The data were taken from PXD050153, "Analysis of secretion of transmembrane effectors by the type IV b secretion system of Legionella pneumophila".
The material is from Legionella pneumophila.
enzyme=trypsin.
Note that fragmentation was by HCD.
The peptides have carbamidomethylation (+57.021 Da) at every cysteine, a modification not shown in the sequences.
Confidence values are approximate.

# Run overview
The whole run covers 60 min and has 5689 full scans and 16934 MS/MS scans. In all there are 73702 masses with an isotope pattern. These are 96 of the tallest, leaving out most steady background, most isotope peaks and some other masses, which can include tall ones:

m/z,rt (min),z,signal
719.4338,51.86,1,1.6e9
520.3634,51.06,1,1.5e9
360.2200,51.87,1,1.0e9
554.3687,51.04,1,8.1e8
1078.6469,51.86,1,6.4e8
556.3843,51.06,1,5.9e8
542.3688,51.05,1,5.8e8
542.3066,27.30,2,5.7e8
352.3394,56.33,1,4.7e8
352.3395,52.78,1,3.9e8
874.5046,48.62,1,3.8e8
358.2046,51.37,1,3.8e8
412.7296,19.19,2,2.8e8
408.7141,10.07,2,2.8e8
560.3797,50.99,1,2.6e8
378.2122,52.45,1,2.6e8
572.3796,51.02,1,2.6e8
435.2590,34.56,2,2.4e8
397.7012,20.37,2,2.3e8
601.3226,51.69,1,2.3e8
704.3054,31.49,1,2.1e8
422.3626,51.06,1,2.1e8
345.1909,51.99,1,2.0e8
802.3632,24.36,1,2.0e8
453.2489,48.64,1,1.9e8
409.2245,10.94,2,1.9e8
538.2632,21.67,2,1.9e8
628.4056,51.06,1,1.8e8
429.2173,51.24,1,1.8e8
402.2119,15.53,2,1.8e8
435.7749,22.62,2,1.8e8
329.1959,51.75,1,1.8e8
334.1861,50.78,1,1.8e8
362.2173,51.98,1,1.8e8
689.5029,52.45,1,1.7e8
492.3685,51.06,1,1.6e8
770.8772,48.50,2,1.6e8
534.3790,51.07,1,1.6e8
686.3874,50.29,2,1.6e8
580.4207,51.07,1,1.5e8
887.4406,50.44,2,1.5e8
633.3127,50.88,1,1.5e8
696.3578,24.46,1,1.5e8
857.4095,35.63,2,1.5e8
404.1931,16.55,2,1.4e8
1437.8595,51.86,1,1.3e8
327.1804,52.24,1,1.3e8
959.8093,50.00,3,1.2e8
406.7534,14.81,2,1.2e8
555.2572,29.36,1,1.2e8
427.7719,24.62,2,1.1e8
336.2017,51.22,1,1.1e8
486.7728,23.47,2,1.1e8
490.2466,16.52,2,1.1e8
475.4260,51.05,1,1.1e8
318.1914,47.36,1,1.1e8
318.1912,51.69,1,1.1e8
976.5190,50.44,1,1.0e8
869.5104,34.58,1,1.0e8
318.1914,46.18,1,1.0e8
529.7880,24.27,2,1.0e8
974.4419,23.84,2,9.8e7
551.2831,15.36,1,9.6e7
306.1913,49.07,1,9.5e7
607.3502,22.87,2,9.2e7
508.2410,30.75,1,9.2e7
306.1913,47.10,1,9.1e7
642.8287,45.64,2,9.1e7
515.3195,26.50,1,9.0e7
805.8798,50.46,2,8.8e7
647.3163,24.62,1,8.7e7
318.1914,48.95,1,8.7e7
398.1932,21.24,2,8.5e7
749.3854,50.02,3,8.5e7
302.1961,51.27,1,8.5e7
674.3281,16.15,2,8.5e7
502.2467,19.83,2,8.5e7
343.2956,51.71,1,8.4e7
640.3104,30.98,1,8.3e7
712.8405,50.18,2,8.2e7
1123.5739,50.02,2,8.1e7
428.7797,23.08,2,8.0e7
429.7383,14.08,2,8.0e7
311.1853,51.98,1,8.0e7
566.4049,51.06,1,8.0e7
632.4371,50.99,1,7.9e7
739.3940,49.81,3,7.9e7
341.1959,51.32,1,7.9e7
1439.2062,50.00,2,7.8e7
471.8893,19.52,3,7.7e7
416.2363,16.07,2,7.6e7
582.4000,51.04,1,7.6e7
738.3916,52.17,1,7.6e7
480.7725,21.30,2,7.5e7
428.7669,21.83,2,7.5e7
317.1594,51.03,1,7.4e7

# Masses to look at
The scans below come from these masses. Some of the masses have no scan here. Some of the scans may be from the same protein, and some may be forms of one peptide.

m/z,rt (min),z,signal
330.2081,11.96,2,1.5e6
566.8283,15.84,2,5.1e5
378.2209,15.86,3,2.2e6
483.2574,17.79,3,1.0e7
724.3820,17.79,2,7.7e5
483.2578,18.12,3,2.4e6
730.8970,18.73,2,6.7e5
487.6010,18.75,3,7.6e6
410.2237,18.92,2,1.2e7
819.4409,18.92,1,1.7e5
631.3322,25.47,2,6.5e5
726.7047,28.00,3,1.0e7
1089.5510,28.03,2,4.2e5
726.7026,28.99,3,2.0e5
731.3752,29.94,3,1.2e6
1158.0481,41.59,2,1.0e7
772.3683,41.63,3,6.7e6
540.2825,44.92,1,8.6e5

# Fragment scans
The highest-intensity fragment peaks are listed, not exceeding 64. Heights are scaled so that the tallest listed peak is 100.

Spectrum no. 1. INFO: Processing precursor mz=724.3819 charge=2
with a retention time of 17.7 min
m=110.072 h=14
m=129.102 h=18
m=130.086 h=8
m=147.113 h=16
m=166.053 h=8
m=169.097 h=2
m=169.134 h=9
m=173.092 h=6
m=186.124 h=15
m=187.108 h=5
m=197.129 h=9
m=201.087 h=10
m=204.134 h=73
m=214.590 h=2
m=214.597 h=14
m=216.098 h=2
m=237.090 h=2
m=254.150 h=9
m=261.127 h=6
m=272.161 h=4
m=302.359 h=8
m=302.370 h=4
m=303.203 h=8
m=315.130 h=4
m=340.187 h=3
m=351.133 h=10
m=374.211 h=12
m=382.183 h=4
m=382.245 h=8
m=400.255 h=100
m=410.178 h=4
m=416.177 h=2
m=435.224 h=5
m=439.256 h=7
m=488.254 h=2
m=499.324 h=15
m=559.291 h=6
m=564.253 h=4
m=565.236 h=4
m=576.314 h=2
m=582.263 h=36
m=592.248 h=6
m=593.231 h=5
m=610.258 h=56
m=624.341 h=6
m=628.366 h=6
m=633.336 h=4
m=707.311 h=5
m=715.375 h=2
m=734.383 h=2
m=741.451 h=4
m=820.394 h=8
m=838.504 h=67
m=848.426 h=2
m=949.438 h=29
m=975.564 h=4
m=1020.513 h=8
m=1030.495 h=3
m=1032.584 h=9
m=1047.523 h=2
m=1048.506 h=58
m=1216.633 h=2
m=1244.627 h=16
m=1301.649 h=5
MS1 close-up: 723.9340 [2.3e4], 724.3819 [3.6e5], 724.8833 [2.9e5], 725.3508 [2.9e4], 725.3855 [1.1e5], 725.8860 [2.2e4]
Peak labels: 147.11 (y1 +K), 204.13 (y2 +G), 303.20 (y3 +V), 400.26 (y4 +P), 499.32 (y5 +V), 628.37 (y6 +Q(+0.98)), 741.45 (y7 +I), 838.50 (y8 +P), 975.56 (y9 +H), 1032.58 (y10 +G), 624.34 (y12^2+ +NT), 201.09 (b2 +AE), 315.13 (b3 +N), 416.18 (b4 +T), 610.26 (b6 +GH), 707.31 (b7 +P), 820.39 (b8 +I), 949.44 (b9 +Q(+0.98)), 1048.51 (b10 +V), 1244.63 (b12 +PV), 1301.65 (b13 +G), 129.10 (y1-H2O), 130.09 (y1-NH3), 186.12 (y2-H2O), 187.11 (y2-NH3), 382.25 (y4-H2O), 592.25 (b6-H2O), 593.23 (b6-NH3), 1030.50 (b10-H2O), 173.09 (a2), 582.26 (a6), 1020.51 (a10), 1216.63 (a12), 715.38 (prec-H2O^2+), 169.13 (int VP-CO), 197.13 (int VP), 216.10 (int NT), 254.15 (int PVG), 340.19 (int PIQ(+0.98)), 410.18 (int NTGH), 439.26 (int PIQ(+0.98)V), 110.07 (Imm-H)
Candidates, best first:
1. AENTGHPIQ(+0.98)VPVGK (0.99)
Protein: ATP synthase subunit beta (atpD, Q5ZRA1)

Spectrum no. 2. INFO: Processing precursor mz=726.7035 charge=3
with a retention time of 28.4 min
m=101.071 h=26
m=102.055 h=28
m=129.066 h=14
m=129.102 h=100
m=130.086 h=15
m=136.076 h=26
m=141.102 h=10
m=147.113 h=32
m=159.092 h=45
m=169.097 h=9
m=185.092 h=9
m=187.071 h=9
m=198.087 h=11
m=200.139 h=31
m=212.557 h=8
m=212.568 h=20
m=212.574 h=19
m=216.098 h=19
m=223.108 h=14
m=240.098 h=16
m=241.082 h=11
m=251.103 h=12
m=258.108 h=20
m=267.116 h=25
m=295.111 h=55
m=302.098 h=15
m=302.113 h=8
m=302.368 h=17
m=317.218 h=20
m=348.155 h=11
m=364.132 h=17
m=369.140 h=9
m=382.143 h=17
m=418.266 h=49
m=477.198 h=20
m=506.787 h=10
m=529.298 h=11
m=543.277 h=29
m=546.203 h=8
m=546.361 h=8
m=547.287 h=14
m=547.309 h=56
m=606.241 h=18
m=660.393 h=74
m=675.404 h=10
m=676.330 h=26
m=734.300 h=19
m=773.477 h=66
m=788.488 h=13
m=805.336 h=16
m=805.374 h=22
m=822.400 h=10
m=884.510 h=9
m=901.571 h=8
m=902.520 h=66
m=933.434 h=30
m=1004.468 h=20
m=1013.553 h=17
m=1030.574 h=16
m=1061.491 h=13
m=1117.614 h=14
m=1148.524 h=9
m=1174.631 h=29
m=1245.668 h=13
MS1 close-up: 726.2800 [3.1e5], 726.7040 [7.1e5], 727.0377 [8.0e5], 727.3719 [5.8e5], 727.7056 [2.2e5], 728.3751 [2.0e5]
Peak labels: 147.11 (y1 +K), 317.22 (y3 +GI), 418.27 (y4 +T), 547.31 (y5 +E), 660.39 (y6 +L), 773.48 (y7 +L), 902.52 (y8 +E), 1030.57 (y9 +Q), 1117.61 (y10 +S), 1174.63 (y11 +G), 1245.67 (y12 +A), 200.14 (b2 +KA), 547.29 (b5 +PSY), 676.33 (b6 +E), 805.37 (b7 +E), 933.43 (b8 +Q), 1004.47 (b9 +A), 1061.49 (b10 +G), 1148.52 (b11 +S), 129.10 (y1-H2O), 130.09 (y1-NH3), 529.30 (y5-H2O), 884.51 (y8-H2O), 1013.55 (y9-NH3), 506.79 (y9-H2O^2+), 129.07 (int AG), 141.10 (int AP-CO), 169.10 (int AP), 185.09 (int PS), 198.09 (int SQ-H2O), 216.10 (int SQ), 223.11 (int SY-CO), 240.10 (int EQ-H2O), 251.10 (int SY), 258.11 (int EQ), 348.16 (int PSY), 477.20 (int PSYE), 606.24 (int PSYEE), 734.30 (int PSYEEQ), 101.07 (Imm-Q), 102.06 (Imm-E), 136.08 (Imm-Y)
Candidates, best first:
1. KAPSYEEQAGSQELLETGIK (0.99)
Protein: ATP synthase subunit beta (atpD, Q5ZRA1)

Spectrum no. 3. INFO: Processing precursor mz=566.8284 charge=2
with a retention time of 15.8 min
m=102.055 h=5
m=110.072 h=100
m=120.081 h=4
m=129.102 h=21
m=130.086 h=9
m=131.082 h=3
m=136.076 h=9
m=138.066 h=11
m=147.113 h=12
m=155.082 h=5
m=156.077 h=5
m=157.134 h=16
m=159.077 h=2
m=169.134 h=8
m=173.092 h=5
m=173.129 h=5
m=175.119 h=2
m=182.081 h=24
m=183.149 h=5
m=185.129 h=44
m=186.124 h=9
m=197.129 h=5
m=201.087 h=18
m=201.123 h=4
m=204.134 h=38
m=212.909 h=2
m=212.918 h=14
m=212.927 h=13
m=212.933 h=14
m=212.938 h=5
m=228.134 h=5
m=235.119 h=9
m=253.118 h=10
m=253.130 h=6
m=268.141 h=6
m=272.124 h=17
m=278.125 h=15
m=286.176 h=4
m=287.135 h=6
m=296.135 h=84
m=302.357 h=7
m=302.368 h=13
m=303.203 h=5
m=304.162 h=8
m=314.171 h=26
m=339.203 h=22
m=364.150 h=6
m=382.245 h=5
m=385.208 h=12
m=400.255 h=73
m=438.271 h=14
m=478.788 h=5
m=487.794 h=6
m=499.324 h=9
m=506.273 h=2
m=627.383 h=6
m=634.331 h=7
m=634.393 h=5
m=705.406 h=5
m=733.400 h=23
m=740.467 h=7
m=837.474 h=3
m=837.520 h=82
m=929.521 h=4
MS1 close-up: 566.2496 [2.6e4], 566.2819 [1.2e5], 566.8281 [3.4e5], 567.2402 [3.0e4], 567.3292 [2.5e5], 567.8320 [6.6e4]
Relative to scan 1, this peptide measures about 315.11 Da lighter. Recurring here: scan 1's y1, y2, y3, y4 and y5. Moved by the same mass: scan 1's b9 to 634.33 (b6 here), b10 to 733.40 (b7 here), b12 to 929.52 (b9 here).
Peak labels: 147.11 (y1 +K), 204.13 (y2 +G), 303.20 (y3 +V), 400.26 (y4 +P), 499.32 (y5 +V), 627.38 (y6 +Q), 740.47 (y7 +I), 837.52 (y8 +P), 487.79 (y9^2+ +H), 159.08 (b2 +TG), 296.14 (b3 +H), 506.27 (b5 +PI), 634.33 (b6 +Q), 733.40 (b7 +V), 929.52 (b9 +PV), 129.10 (y1-H2O), 130.09 (y1-NH3), 186.12 (y2-H2O), 286.18 (y3-NH3), 382.25 (y4-H2O), 278.13 (b3-H2O), 131.08 (a2), 268.14 (a3), 705.41 (a7), 169.13 (int VP-CO), 197.13 (int VP), 228.13 (int QV), 235.12 (int HP), 339.20 (int PIQ), 438.27 (int PIQV), 634.39 (int PIQVPV), 110.07 (Imm-H)
Candidates, best first:
1. TGHPIQVPVGK (0.99)
Protein: ATP synthase subunit beta (atpD, Q5ZRA1)

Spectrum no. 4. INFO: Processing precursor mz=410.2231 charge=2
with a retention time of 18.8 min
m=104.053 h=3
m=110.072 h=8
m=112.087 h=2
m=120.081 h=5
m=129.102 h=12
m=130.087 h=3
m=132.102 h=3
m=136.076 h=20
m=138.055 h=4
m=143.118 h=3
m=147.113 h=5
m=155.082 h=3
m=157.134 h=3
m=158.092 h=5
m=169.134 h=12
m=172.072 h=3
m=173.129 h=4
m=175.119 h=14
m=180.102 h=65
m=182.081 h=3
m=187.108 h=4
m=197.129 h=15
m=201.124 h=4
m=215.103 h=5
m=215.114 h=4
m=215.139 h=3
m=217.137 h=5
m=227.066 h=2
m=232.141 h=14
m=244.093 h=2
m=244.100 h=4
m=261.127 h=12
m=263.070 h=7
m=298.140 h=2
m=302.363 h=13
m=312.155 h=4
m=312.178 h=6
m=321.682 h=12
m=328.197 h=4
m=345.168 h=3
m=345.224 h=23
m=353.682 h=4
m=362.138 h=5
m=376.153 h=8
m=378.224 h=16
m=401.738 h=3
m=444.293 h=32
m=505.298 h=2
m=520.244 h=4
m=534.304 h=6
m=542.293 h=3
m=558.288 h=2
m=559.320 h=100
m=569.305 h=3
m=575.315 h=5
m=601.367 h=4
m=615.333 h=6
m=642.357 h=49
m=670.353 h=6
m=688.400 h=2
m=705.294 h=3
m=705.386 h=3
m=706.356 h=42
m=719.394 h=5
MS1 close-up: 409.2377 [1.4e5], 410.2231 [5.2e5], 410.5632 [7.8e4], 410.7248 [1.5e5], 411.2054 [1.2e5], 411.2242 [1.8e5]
Peak labels: 175.12 (y1 +R), 232.14 (y2 +G), 345.22 (y3 +L), 444.29 (y4 +V), 559.32 (y5 +D), 706.36 (y6 +M(+15.99)), 353.68 (y6^2+), 261.13 (b2 +IM(+15.99)), 376.15 (b3 +D), 158.09 (y1-NH3), 215.11 (y2-NH3), 328.20 (y3-NH3), 542.29 (y5-NH3), 642.36 (y6-CH4SO), 321.68 (y6-CH4SO^2+), 345.17 (y6-NH3^2+), 197.13 (b2-CH4SO), 312.16 (b3-CH4SO), 378.22 (prec-CH4SO^2+), 187.11 (int DV-CO), 215.10 (int DV), 263.07 (int M(+15.99)D), 362.14 (int M(+15.99)DV), 104.05 (Imm-M), 112.09 (Imm-R-NH3)
Candidates, best first:
1. IM(+15.99)DVLGR (0.99)
Protein: ATP synthase subunit beta (atpD, Q5ZRA1)

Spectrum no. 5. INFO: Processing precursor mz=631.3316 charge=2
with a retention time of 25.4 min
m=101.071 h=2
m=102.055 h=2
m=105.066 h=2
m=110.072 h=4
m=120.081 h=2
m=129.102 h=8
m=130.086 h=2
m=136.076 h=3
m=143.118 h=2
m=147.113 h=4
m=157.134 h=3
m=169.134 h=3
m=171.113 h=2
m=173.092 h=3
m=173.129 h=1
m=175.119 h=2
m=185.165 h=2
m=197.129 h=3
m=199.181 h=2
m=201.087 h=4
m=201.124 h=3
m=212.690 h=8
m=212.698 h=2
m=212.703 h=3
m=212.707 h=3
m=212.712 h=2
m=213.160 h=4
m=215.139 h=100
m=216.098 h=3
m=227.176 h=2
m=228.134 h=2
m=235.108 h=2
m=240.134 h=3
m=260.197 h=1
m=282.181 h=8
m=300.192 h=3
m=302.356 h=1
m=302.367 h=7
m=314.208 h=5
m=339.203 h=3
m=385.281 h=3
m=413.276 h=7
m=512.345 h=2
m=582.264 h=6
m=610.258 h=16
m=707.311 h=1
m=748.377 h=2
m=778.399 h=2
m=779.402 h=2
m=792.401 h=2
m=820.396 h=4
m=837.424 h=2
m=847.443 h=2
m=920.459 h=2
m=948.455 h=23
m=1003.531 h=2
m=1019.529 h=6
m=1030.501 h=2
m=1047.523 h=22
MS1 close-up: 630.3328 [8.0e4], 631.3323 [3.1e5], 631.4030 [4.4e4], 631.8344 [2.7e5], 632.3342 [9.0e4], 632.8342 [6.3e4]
Compared with scan 1, this peptide measures about 186.10 Da lighter. Recurring here: that scan's b2, b6, b7 and b8.
Peak labels: 215.14 (y2 +PV), 314.21 (y3 +V), 201.09 (b2 +AE), 610.26 (b6), 707.31 (b7 +P), 820.40 (b8 +I), 948.46 (b9 +Q), 1047.52 (b10 +V), 197.13 (y2-H2O), 1030.50 (b10-NH3), 173.09 (a2), 582.26 (a6), 792.40 (a8), 920.46 (a9), 1019.53 (a10), 216.10 (int NT), 228.13 (int QV), 339.20 (int PIQ), 101.07 (Imm-Q), 102.06 (Imm-E), 110.07 (Imm-H)
Candidates, best first:
1. AENTGHPIQVPV (0.99)
Protein: ATP synthase subunit beta (atpD, Q5ZRA1)

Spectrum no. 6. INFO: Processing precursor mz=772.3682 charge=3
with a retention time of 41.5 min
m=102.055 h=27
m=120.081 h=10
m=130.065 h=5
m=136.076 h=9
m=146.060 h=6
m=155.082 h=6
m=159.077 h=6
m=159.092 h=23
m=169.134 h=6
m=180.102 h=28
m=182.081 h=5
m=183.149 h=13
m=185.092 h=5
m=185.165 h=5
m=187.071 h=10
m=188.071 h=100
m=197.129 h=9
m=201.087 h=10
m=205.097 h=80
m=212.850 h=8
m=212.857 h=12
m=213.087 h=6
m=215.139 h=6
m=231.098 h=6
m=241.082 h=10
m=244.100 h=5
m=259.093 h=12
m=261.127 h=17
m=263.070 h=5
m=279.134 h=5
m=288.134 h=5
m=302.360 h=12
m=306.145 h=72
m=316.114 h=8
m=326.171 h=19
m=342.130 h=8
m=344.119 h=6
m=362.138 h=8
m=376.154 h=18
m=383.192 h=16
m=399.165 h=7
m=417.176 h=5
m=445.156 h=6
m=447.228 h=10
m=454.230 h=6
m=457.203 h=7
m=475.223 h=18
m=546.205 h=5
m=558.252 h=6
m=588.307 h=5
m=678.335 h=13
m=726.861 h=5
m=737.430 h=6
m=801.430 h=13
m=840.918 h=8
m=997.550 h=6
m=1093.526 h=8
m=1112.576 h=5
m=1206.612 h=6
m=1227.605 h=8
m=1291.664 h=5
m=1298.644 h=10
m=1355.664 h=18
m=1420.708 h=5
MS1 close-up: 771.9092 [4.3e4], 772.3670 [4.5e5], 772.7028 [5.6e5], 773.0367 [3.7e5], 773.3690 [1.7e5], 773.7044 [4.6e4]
Peak labels: 205.10 (y1 +W), 306.15 (y2 +T), 261.13 (b2 +IM(+15.99)), 376.15 (b3 +D), 475.22 (b4 +V), 588.31 (b5 +L), 801.43 (b7 +GR), 997.55 (b9 +PV), 1112.58 (b10 +D), 1227.61 (b11 +D), 1298.64 (b12 +A), 1355.66 (b13 +G), 678.34 (b13^2+), 726.86 (b14^2+ +P), 840.92 (b16^2+ +ID), 288.13 (y2-H2O), 417.18 (y3-H2O), 197.13 (b2-CH4SO), 737.43 (b7-CH4SO), 1291.66 (b13-CH4SO), 447.23 (a4), 155.08 (int GP), 159.08 (int DA-CO), 187.07 (int DA), 201.09 (int AE), 213.09 (int ET-H2O), 231.10 (int ET), 241.08 (int EE-H2O), 259.09 (int EE), 263.07 (int M(+15.99)D), 316.11 (int DAE), 326.17 (int PID), 362.14 (int M(+15.99)DV), 383.19 (int GPID), 445.16 (int DAEE), 102.06 (Imm-E), 159.09 (Imm-W)
Candidates, best first:
1. IM(+15.99)DVLGRPVDDAGPIDAEETW (0.99)
Protein: ATP synthase subunit beta (atpD, Q5ZRA1)

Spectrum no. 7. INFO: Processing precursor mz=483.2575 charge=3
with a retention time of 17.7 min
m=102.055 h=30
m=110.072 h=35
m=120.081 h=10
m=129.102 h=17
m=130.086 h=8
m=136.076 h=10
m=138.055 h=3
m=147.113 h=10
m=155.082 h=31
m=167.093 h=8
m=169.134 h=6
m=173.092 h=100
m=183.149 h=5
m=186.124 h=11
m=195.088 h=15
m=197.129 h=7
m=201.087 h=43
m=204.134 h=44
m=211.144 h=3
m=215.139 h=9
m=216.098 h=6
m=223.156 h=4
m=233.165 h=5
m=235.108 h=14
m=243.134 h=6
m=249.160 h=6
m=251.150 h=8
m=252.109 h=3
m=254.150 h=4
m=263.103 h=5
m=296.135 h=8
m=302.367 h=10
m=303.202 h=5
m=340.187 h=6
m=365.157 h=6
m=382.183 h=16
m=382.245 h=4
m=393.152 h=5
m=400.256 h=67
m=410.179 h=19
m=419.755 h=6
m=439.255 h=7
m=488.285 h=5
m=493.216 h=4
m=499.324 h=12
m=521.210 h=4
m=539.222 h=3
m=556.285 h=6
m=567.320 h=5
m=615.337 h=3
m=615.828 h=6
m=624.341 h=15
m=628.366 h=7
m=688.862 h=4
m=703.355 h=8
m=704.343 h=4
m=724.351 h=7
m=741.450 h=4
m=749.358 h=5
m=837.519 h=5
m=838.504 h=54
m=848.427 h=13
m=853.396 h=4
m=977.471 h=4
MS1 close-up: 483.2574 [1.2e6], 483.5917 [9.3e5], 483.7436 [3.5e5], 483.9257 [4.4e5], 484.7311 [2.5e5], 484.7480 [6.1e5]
Same neutral mass as scan 1, in a different charge state and at about the same time. Shared peaks include that scan's y2, y3, y4, y5, y6, y7, y8 and y12^2+.
Peak labels: 147.11 (y1 +K), 204.13 (y2 +G), 303.20 (y3 +V), 400.26 (y4 +P), 499.32 (y5 +V), 628.37 (y6 +Q(+0.98)), 741.45 (y7 +I), 838.50 (y8 +P), 419.76 (y8^2+), 488.29 (y9^2+ +H), 567.32 (y11^2+ +TG), 624.34 (y12^2+ +N), 688.86 (y13^2+ +E), 201.09 (b2 +AE), 129.10 (y1-H2O), 130.09 (y1-NH3), 186.12 (y2-H2O), 382.25 (y4-H2O), 615.34 (y12-H2O^2+), 615.83 (y12-NH3^2+), 173.09 (a2), 167.09 (int GH-CO), 169.13 (int VP-CO), 183.15 (int PI-CO), 195.09 (int GH), 197.13 (int VP), 211.14 (int PI), 215.14 (int IQ(+0.98)-CO), 216.10 (int NT), 243.13 (int IQ(+0.98)), 254.15 (int PVG), 296.14 (int TGH), 340.19 (int PIQ(+0.98)), 410.18 (int NTGH), 439.26 (int PIQ(+0.98)V), 102.06 (Imm-E), 110.07 (Imm-H)
Candidates, best first:
1. AENTGHPIQ(+0.98)VPVGK (0.99)
Protein: ATP synthase subunit beta (atpD, Q5ZRA1)

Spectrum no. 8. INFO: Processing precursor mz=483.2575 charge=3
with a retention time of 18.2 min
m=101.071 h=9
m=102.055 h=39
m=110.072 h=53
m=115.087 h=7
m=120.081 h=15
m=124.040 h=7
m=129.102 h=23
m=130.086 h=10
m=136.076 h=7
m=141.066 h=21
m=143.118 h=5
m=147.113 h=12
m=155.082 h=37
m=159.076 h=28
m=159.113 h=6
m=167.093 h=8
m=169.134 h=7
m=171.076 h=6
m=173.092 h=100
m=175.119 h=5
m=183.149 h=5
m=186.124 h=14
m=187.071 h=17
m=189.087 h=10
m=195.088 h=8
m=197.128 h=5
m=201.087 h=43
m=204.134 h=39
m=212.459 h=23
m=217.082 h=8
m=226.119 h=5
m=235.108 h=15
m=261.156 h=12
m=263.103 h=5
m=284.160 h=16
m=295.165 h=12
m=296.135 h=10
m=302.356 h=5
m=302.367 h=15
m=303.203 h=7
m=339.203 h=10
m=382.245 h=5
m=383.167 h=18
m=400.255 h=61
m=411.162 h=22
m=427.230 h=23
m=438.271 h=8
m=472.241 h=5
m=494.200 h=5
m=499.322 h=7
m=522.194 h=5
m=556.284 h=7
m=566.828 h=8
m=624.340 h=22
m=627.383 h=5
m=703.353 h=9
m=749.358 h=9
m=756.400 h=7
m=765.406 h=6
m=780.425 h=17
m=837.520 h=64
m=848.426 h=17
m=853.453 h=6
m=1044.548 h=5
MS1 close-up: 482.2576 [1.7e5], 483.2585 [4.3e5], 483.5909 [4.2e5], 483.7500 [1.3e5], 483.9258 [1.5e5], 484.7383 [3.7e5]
The same precursor as scan 7. A modification may sit on another residue here, which would move the fragments between the two sites. Recurring here: scan 7's b2, y1, y2, y3, y4, y5 and y12^2+.
Peak labels: 147.11 (y1 +K), 204.13 (y2 +G), 303.20 (y3 +V), 400.26 (y4 +P), 499.32 (y5 +V), 627.38 (y6 +Q), 837.52 (y8 +PI), 566.83 (y11^2+ +TGH), 624.34 (y12^2+ +N(+0.98)), 201.09 (b2 +AE), 129.10 (y1-H2O), 130.09 (y1-NH3), 186.12 (y2-H2O), 382.25 (y4-H2O), 173.09 (a2), 141.07 (int TG-H2O), 159.08 (int TG), 167.09 (int GH-CO), 169.13 (int VP-CO), 189.09 (int N(+0.98)T-CO), 195.09 (int GH), 197.13 (int VP), 217.08 (int N(+0.98)T), 296.14 (int TGH), 339.20 (int PIQ), 411.16 (int N(+0.98)TGH), 438.27 (int PIQV), 101.07 (Imm-Q), 102.06 (Imm-E), 110.07 (Imm-H)
Candidates, best first:
1. AEN(+0.98)TGHPIQVPVGK (0.98)
Protein: ATP synthase subunit beta (atpD, Q5ZRA1)

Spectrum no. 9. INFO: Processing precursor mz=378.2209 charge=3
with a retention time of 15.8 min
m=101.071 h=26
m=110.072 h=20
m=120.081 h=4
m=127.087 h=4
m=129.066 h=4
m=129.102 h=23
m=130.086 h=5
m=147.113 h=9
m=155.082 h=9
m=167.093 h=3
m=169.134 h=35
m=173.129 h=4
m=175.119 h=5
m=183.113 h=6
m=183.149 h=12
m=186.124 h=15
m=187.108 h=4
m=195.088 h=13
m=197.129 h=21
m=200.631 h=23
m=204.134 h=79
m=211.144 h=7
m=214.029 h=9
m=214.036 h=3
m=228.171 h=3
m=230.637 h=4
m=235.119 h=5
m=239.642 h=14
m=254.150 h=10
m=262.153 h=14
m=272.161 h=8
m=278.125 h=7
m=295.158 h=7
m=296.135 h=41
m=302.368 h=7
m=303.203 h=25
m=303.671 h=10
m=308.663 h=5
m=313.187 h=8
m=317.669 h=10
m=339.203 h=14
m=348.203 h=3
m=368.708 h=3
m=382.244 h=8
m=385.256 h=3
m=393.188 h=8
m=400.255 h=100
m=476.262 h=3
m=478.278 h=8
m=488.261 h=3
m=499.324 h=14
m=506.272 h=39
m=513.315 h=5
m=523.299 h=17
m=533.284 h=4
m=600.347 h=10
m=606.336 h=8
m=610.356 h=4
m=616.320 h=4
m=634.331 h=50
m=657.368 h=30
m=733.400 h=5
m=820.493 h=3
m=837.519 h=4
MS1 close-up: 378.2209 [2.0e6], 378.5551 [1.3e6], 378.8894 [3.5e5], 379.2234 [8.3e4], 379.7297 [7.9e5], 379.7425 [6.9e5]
Same neutral mass as scan 3, in a different charge state and at about the same time. Recurring here: that scan's b6, b7, y1, y2, y3, y4, y5 and y8.
Peak labels: 147.11 (y1 +K), 204.13 (y2 +G), 303.20 (y3 +V), 400.26 (y4 +P), 200.63 (y4^2+), 499.32 (y5 +V), 837.52 (y8 +PIQ), 296.14 (b3 +TGH), 393.19 (b4 +P), 506.27 (b5 +I), 634.33 (b6 +Q), 317.67 (b6^2+), 733.40 (b7 +V), 129.10 (y1-H2O), 130.09 (y1-NH3), 186.12 (y2-H2O), 187.11 (y2-NH3), 382.24 (y4-H2O), 610.36 (y6-NH3), 820.49 (y8-NH3), 278.13 (b3-H2O), 488.26 (b5-H2O), 616.32 (b6-H2O), 308.66 (b6-H2O^2+), 478.28 (a5), 606.34 (a6), 167.09 (int GH-CO), 169.13 (int VP-CO), 183.15 (int PI-CO), 195.09 (int GH), 197.13 (int VP), 211.14 (int PI), 235.12 (int HP), 254.15 (int PVG), 339.20 (int PIQ), 348.20 (int HPI), 476.26 (int HPIQ), 101.07 (Imm-Q), 110.07 (Imm-H)
Candidates, best first:
1. TGHPIQVPVGK (0.99)
Protein: ATP synthase subunit beta (atpD, Q5ZRA1)

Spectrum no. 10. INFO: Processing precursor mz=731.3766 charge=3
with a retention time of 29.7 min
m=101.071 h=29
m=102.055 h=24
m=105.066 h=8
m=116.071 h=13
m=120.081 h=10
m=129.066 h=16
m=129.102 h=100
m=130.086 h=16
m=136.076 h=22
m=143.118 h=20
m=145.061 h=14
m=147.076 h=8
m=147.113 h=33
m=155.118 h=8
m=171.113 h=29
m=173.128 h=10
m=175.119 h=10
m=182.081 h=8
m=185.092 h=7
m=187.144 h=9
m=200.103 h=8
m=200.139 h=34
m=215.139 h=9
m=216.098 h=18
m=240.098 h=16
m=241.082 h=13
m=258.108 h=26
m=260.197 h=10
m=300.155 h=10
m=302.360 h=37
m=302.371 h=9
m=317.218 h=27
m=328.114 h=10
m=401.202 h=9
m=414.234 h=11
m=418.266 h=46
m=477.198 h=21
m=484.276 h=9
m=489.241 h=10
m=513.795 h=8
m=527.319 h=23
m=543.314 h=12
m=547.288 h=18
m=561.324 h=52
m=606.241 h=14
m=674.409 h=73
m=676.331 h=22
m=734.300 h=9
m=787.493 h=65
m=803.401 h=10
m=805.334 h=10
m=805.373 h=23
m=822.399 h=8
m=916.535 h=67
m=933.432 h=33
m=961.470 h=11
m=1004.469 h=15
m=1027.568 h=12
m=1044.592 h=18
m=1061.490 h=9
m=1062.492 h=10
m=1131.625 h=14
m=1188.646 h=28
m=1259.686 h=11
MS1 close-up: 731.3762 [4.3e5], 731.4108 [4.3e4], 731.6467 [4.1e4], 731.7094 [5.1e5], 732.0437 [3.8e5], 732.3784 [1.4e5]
Relative to scan 2, this peptide measures about 14.02 Da heavier. Shared peaks include scan 2's b6, b7, b8, b9, b10, y1, y3 and y4. Shifted by that mass: that scan's y5 to 561.32, y6 to 674.41, y7 to 787.49, y8 to 916.54, y9 to 1044.59.
Peak labels: 147.11 (y1 +K), 260.20 (y2 +I), 317.22 (y3 +G), 418.27 (y4 +T), 561.32 (y5 +E(+14.02)), 674.41 (y6 +L), 787.49 (y7 +L), 916.54 (y8 +E), 1044.59 (y9 +Q), 1131.63 (y10 +S), 1188.65 (y11 +G), 1259.69 (y12 +A), 200.14 (b2 +KA), 547.29 (b5 +PSY), 676.33 (b6 +E), 805.37 (b7 +E), 933.43 (b8 +Q), 1004.47 (b9 +A), 1061.49 (b10 +G), 129.10 (y1-H2O), 130.09 (y1-NH3), 543.31 (y5-H2O), 1027.57 (y9-NH3), 513.80 (y9-H2O^2+), 129.07 (int AG), 143.12 (int GI-CO), 145.06 (int GS), 171.11 (int GI), 185.09 (int PS), 200.10 (int QA), 216.10 (int SQ), 240.10 (int EQ-H2O), 258.11 (int EQ), 477.20 (int PSYE), 484.28 (int QELL), 606.24 (int PSYEE), 734.30 (int PSYEEQ), 101.07 (Imm-Q), 102.06 (Imm-E), 136.08 (Imm-Y), 1062.49 (b10 13C)
Candidates, best first:
1. KAPSYEEQAGSQELLE(+14.02)TGIK (0.90)
Protein: ATP synthase subunit beta (atpD, Q5ZRA1)

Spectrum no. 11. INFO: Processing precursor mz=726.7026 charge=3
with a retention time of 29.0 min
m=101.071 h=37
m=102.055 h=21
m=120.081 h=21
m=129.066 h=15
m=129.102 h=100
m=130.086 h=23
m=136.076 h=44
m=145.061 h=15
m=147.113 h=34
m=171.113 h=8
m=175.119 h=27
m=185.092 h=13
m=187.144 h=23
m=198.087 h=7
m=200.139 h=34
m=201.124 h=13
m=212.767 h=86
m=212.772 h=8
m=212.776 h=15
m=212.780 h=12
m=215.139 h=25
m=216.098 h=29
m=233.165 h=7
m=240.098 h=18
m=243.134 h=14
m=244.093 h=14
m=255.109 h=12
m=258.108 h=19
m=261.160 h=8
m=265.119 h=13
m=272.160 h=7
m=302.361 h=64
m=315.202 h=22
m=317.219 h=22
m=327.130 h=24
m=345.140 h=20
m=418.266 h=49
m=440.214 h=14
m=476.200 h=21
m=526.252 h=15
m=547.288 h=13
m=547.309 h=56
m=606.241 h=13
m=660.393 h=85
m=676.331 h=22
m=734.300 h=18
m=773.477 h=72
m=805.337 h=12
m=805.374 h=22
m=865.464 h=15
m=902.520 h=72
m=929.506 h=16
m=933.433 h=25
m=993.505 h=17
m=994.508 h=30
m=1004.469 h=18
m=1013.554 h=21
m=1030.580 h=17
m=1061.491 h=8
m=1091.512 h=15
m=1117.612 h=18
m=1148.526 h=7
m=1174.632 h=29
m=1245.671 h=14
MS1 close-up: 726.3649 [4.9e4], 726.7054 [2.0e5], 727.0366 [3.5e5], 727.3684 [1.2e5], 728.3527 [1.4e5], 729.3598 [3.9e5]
Same precursor as scan 2. Shared peaks include that scan's y5, y6, y7, y8, y9, y10, y11 and y12.
Peak labels: 147.11 (y1 +K), 317.22 (y3 +GI), 418.27 (y4 +T), 547.31 (y5 +E), 660.39 (y6 +L), 773.48 (y7 +L), 902.52 (y8 +E), 1030.58 (y9 +Q), 1117.61 (y10 +S), 1174.63 (y11 +G), 1245.67 (y12 +A), 200.14 (b2 +KA), 547.29 (b5 +PSY), 676.33 (b6 +E), 805.37 (b7 +E), 933.43 (b8 +Q), 1004.47 (b9 +A), 1061.49 (b10 +G), 1148.53 (b11 +S), 129.10 (y1-H2O), 130.09 (y1-NH3), 201.12 (y4-NH3^2+), 1013.55 (y9-NH3), 129.07 (int AG), 145.06 (int GS), 171.11 (int GI), 185.09 (int PS), 198.09 (int SQ-H2O), 215.14 (int EL-CO), 216.10 (int SQ), 240.10 (int EQ-H2O), 243.13 (int EL), 258.11 (int EQ), 272.16 (int TGI), 327.13 (int SQE-H2O), 345.14 (int SQE), 606.24 (int PSYEE), 734.30 (int PSYEEQ), 101.07 (Imm-Q), 102.06 (Imm-E), 136.08 (Imm-Y)
Candidates, best first:
1. KAPSYEEQAGSQELLETGIK (0.99)
Protein: ATP synthase subunit beta (atpD, Q5ZRA1)

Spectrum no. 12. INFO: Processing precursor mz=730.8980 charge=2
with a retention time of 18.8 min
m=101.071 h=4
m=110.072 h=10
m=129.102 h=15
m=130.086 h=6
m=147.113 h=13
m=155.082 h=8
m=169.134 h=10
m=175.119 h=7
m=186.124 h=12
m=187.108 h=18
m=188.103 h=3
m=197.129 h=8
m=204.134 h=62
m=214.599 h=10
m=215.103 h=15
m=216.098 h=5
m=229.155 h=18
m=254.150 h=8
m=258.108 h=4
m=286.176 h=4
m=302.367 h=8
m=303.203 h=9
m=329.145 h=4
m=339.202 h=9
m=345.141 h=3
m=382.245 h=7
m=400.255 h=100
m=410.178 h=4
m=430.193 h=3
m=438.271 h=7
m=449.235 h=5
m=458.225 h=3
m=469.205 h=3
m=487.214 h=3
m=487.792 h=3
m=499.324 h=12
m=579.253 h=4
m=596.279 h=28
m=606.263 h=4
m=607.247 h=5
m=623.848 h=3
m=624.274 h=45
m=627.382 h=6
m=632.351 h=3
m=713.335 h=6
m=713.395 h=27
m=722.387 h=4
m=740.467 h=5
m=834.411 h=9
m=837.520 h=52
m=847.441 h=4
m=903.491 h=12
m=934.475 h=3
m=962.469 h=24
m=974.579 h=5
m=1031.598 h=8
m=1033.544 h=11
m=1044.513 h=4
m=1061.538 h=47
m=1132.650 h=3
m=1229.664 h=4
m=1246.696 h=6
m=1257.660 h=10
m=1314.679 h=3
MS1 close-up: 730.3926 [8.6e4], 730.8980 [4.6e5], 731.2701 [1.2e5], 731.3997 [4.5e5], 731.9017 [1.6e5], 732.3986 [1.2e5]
Compared with scan 7, the neutral mass is about 13.03 Da heavier. Shared peaks include that scan's y1, y2, y3, y4 and y5.
Peak labels: 147.11 (y1 +K), 204.13 (y2 +G), 303.20 (y3 +V), 400.26 (y4 +P), 499.32 (y5 +V), 627.38 (y6 +Q), 740.47 (y7 +I), 837.52 (y8 +P), 974.58 (y9 +H), 487.79 (y9^2+), 1031.60 (y10 +G), 1132.65 (y11 +T), 1246.70 (y12 +N), 623.85 (y12^2+), 215.10 (b2 +AE(+14.02)), 329.15 (b3 +N), 430.19 (b4 +T), 487.21 (b5 +G), 624.27 (b6 +H), 834.41 (b8 +PI), 962.47 (b9 +Q), 1061.54 (b10 +V), 1257.66 (b12 +PV), 1314.68 (b13 +G), 129.10 (y1-H2O), 130.09 (y1-NH3), 186.12 (y2-H2O), 286.18 (y3-NH3), 382.25 (y4-H2O), 1229.66 (y12-NH3), 469.21 (b5-H2O), 606.26 (b6-H2O), 607.25 (b6-NH3), 1044.51 (b10-NH3), 187.11 (a2), 596.28 (a6), 934.48 (a9), 1033.54 (a10), 722.39 (prec-NH3^2+), 169.13 (int VP-CO), 188.10 (int NT-CO), 197.13 (int VP), 216.10 (int NT), 254.15 (int PVG), 258.11 (int E(+14.02)N), 339.20 (int PIQ), 410.18 (int NTGH), 438.27 (int PIQV), 101.07 (Imm-Q), 110.07 (Imm-H)
Candidates, best first:
1. AE(+14.02)NTGHPIQVPVGK (0.90)
Protein: ATP synthase subunit beta (atpD, Q5ZRA1)

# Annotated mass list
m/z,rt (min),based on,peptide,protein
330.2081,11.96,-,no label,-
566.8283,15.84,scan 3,TGHPIQVPVGK,atpD
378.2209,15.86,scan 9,TGHPIQVPVGK,atpD
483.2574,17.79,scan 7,AENTGHPIQ(+0.98)VPVGK,atpD
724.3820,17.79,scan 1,AENTGHPIQ(+0.98)VPVGK,atpD
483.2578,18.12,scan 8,AEN(+0.98)TGHPIQVPVGK,atpD
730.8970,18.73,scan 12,AE(+14.02)NTGHPIQVPVGK,atpD
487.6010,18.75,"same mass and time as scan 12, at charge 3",AE(+14.02)NTGHPIQVPVGK,atpD
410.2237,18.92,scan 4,IM(+15.99)DVLGR,atpD
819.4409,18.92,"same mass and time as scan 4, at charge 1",IM(+15.99)DVLGR,atpD
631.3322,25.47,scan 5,AENTGHPIQVPV,atpD
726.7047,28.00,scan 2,KAPSYEEQAGSQELLETGIK,atpD
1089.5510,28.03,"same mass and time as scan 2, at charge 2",KAPSYEEQAGSQELLETGIK,atpD
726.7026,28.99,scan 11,KAPSYEEQAGSQELLETGIK,atpD
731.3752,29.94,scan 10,KAPSYEEQAGSQELLE(+14.02)TGIK,atpD
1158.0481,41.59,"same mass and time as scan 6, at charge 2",IM(+15.99)DVLGRPVDDAGPIDAEETW,atpD
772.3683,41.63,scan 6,IM(+15.99)DVLGRPVDDAGPIDAEETW,atpD
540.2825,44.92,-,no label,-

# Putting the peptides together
- Scans 1, 2, 3, 4, 5, 6, 7, 8, 9, 10, 11 and 12: 6 peptides of ATP synthase subunit beta (atpD, Q5ZRA1). These scans cover residues 67-80, 86-106 and 111-130 of its 458 residues.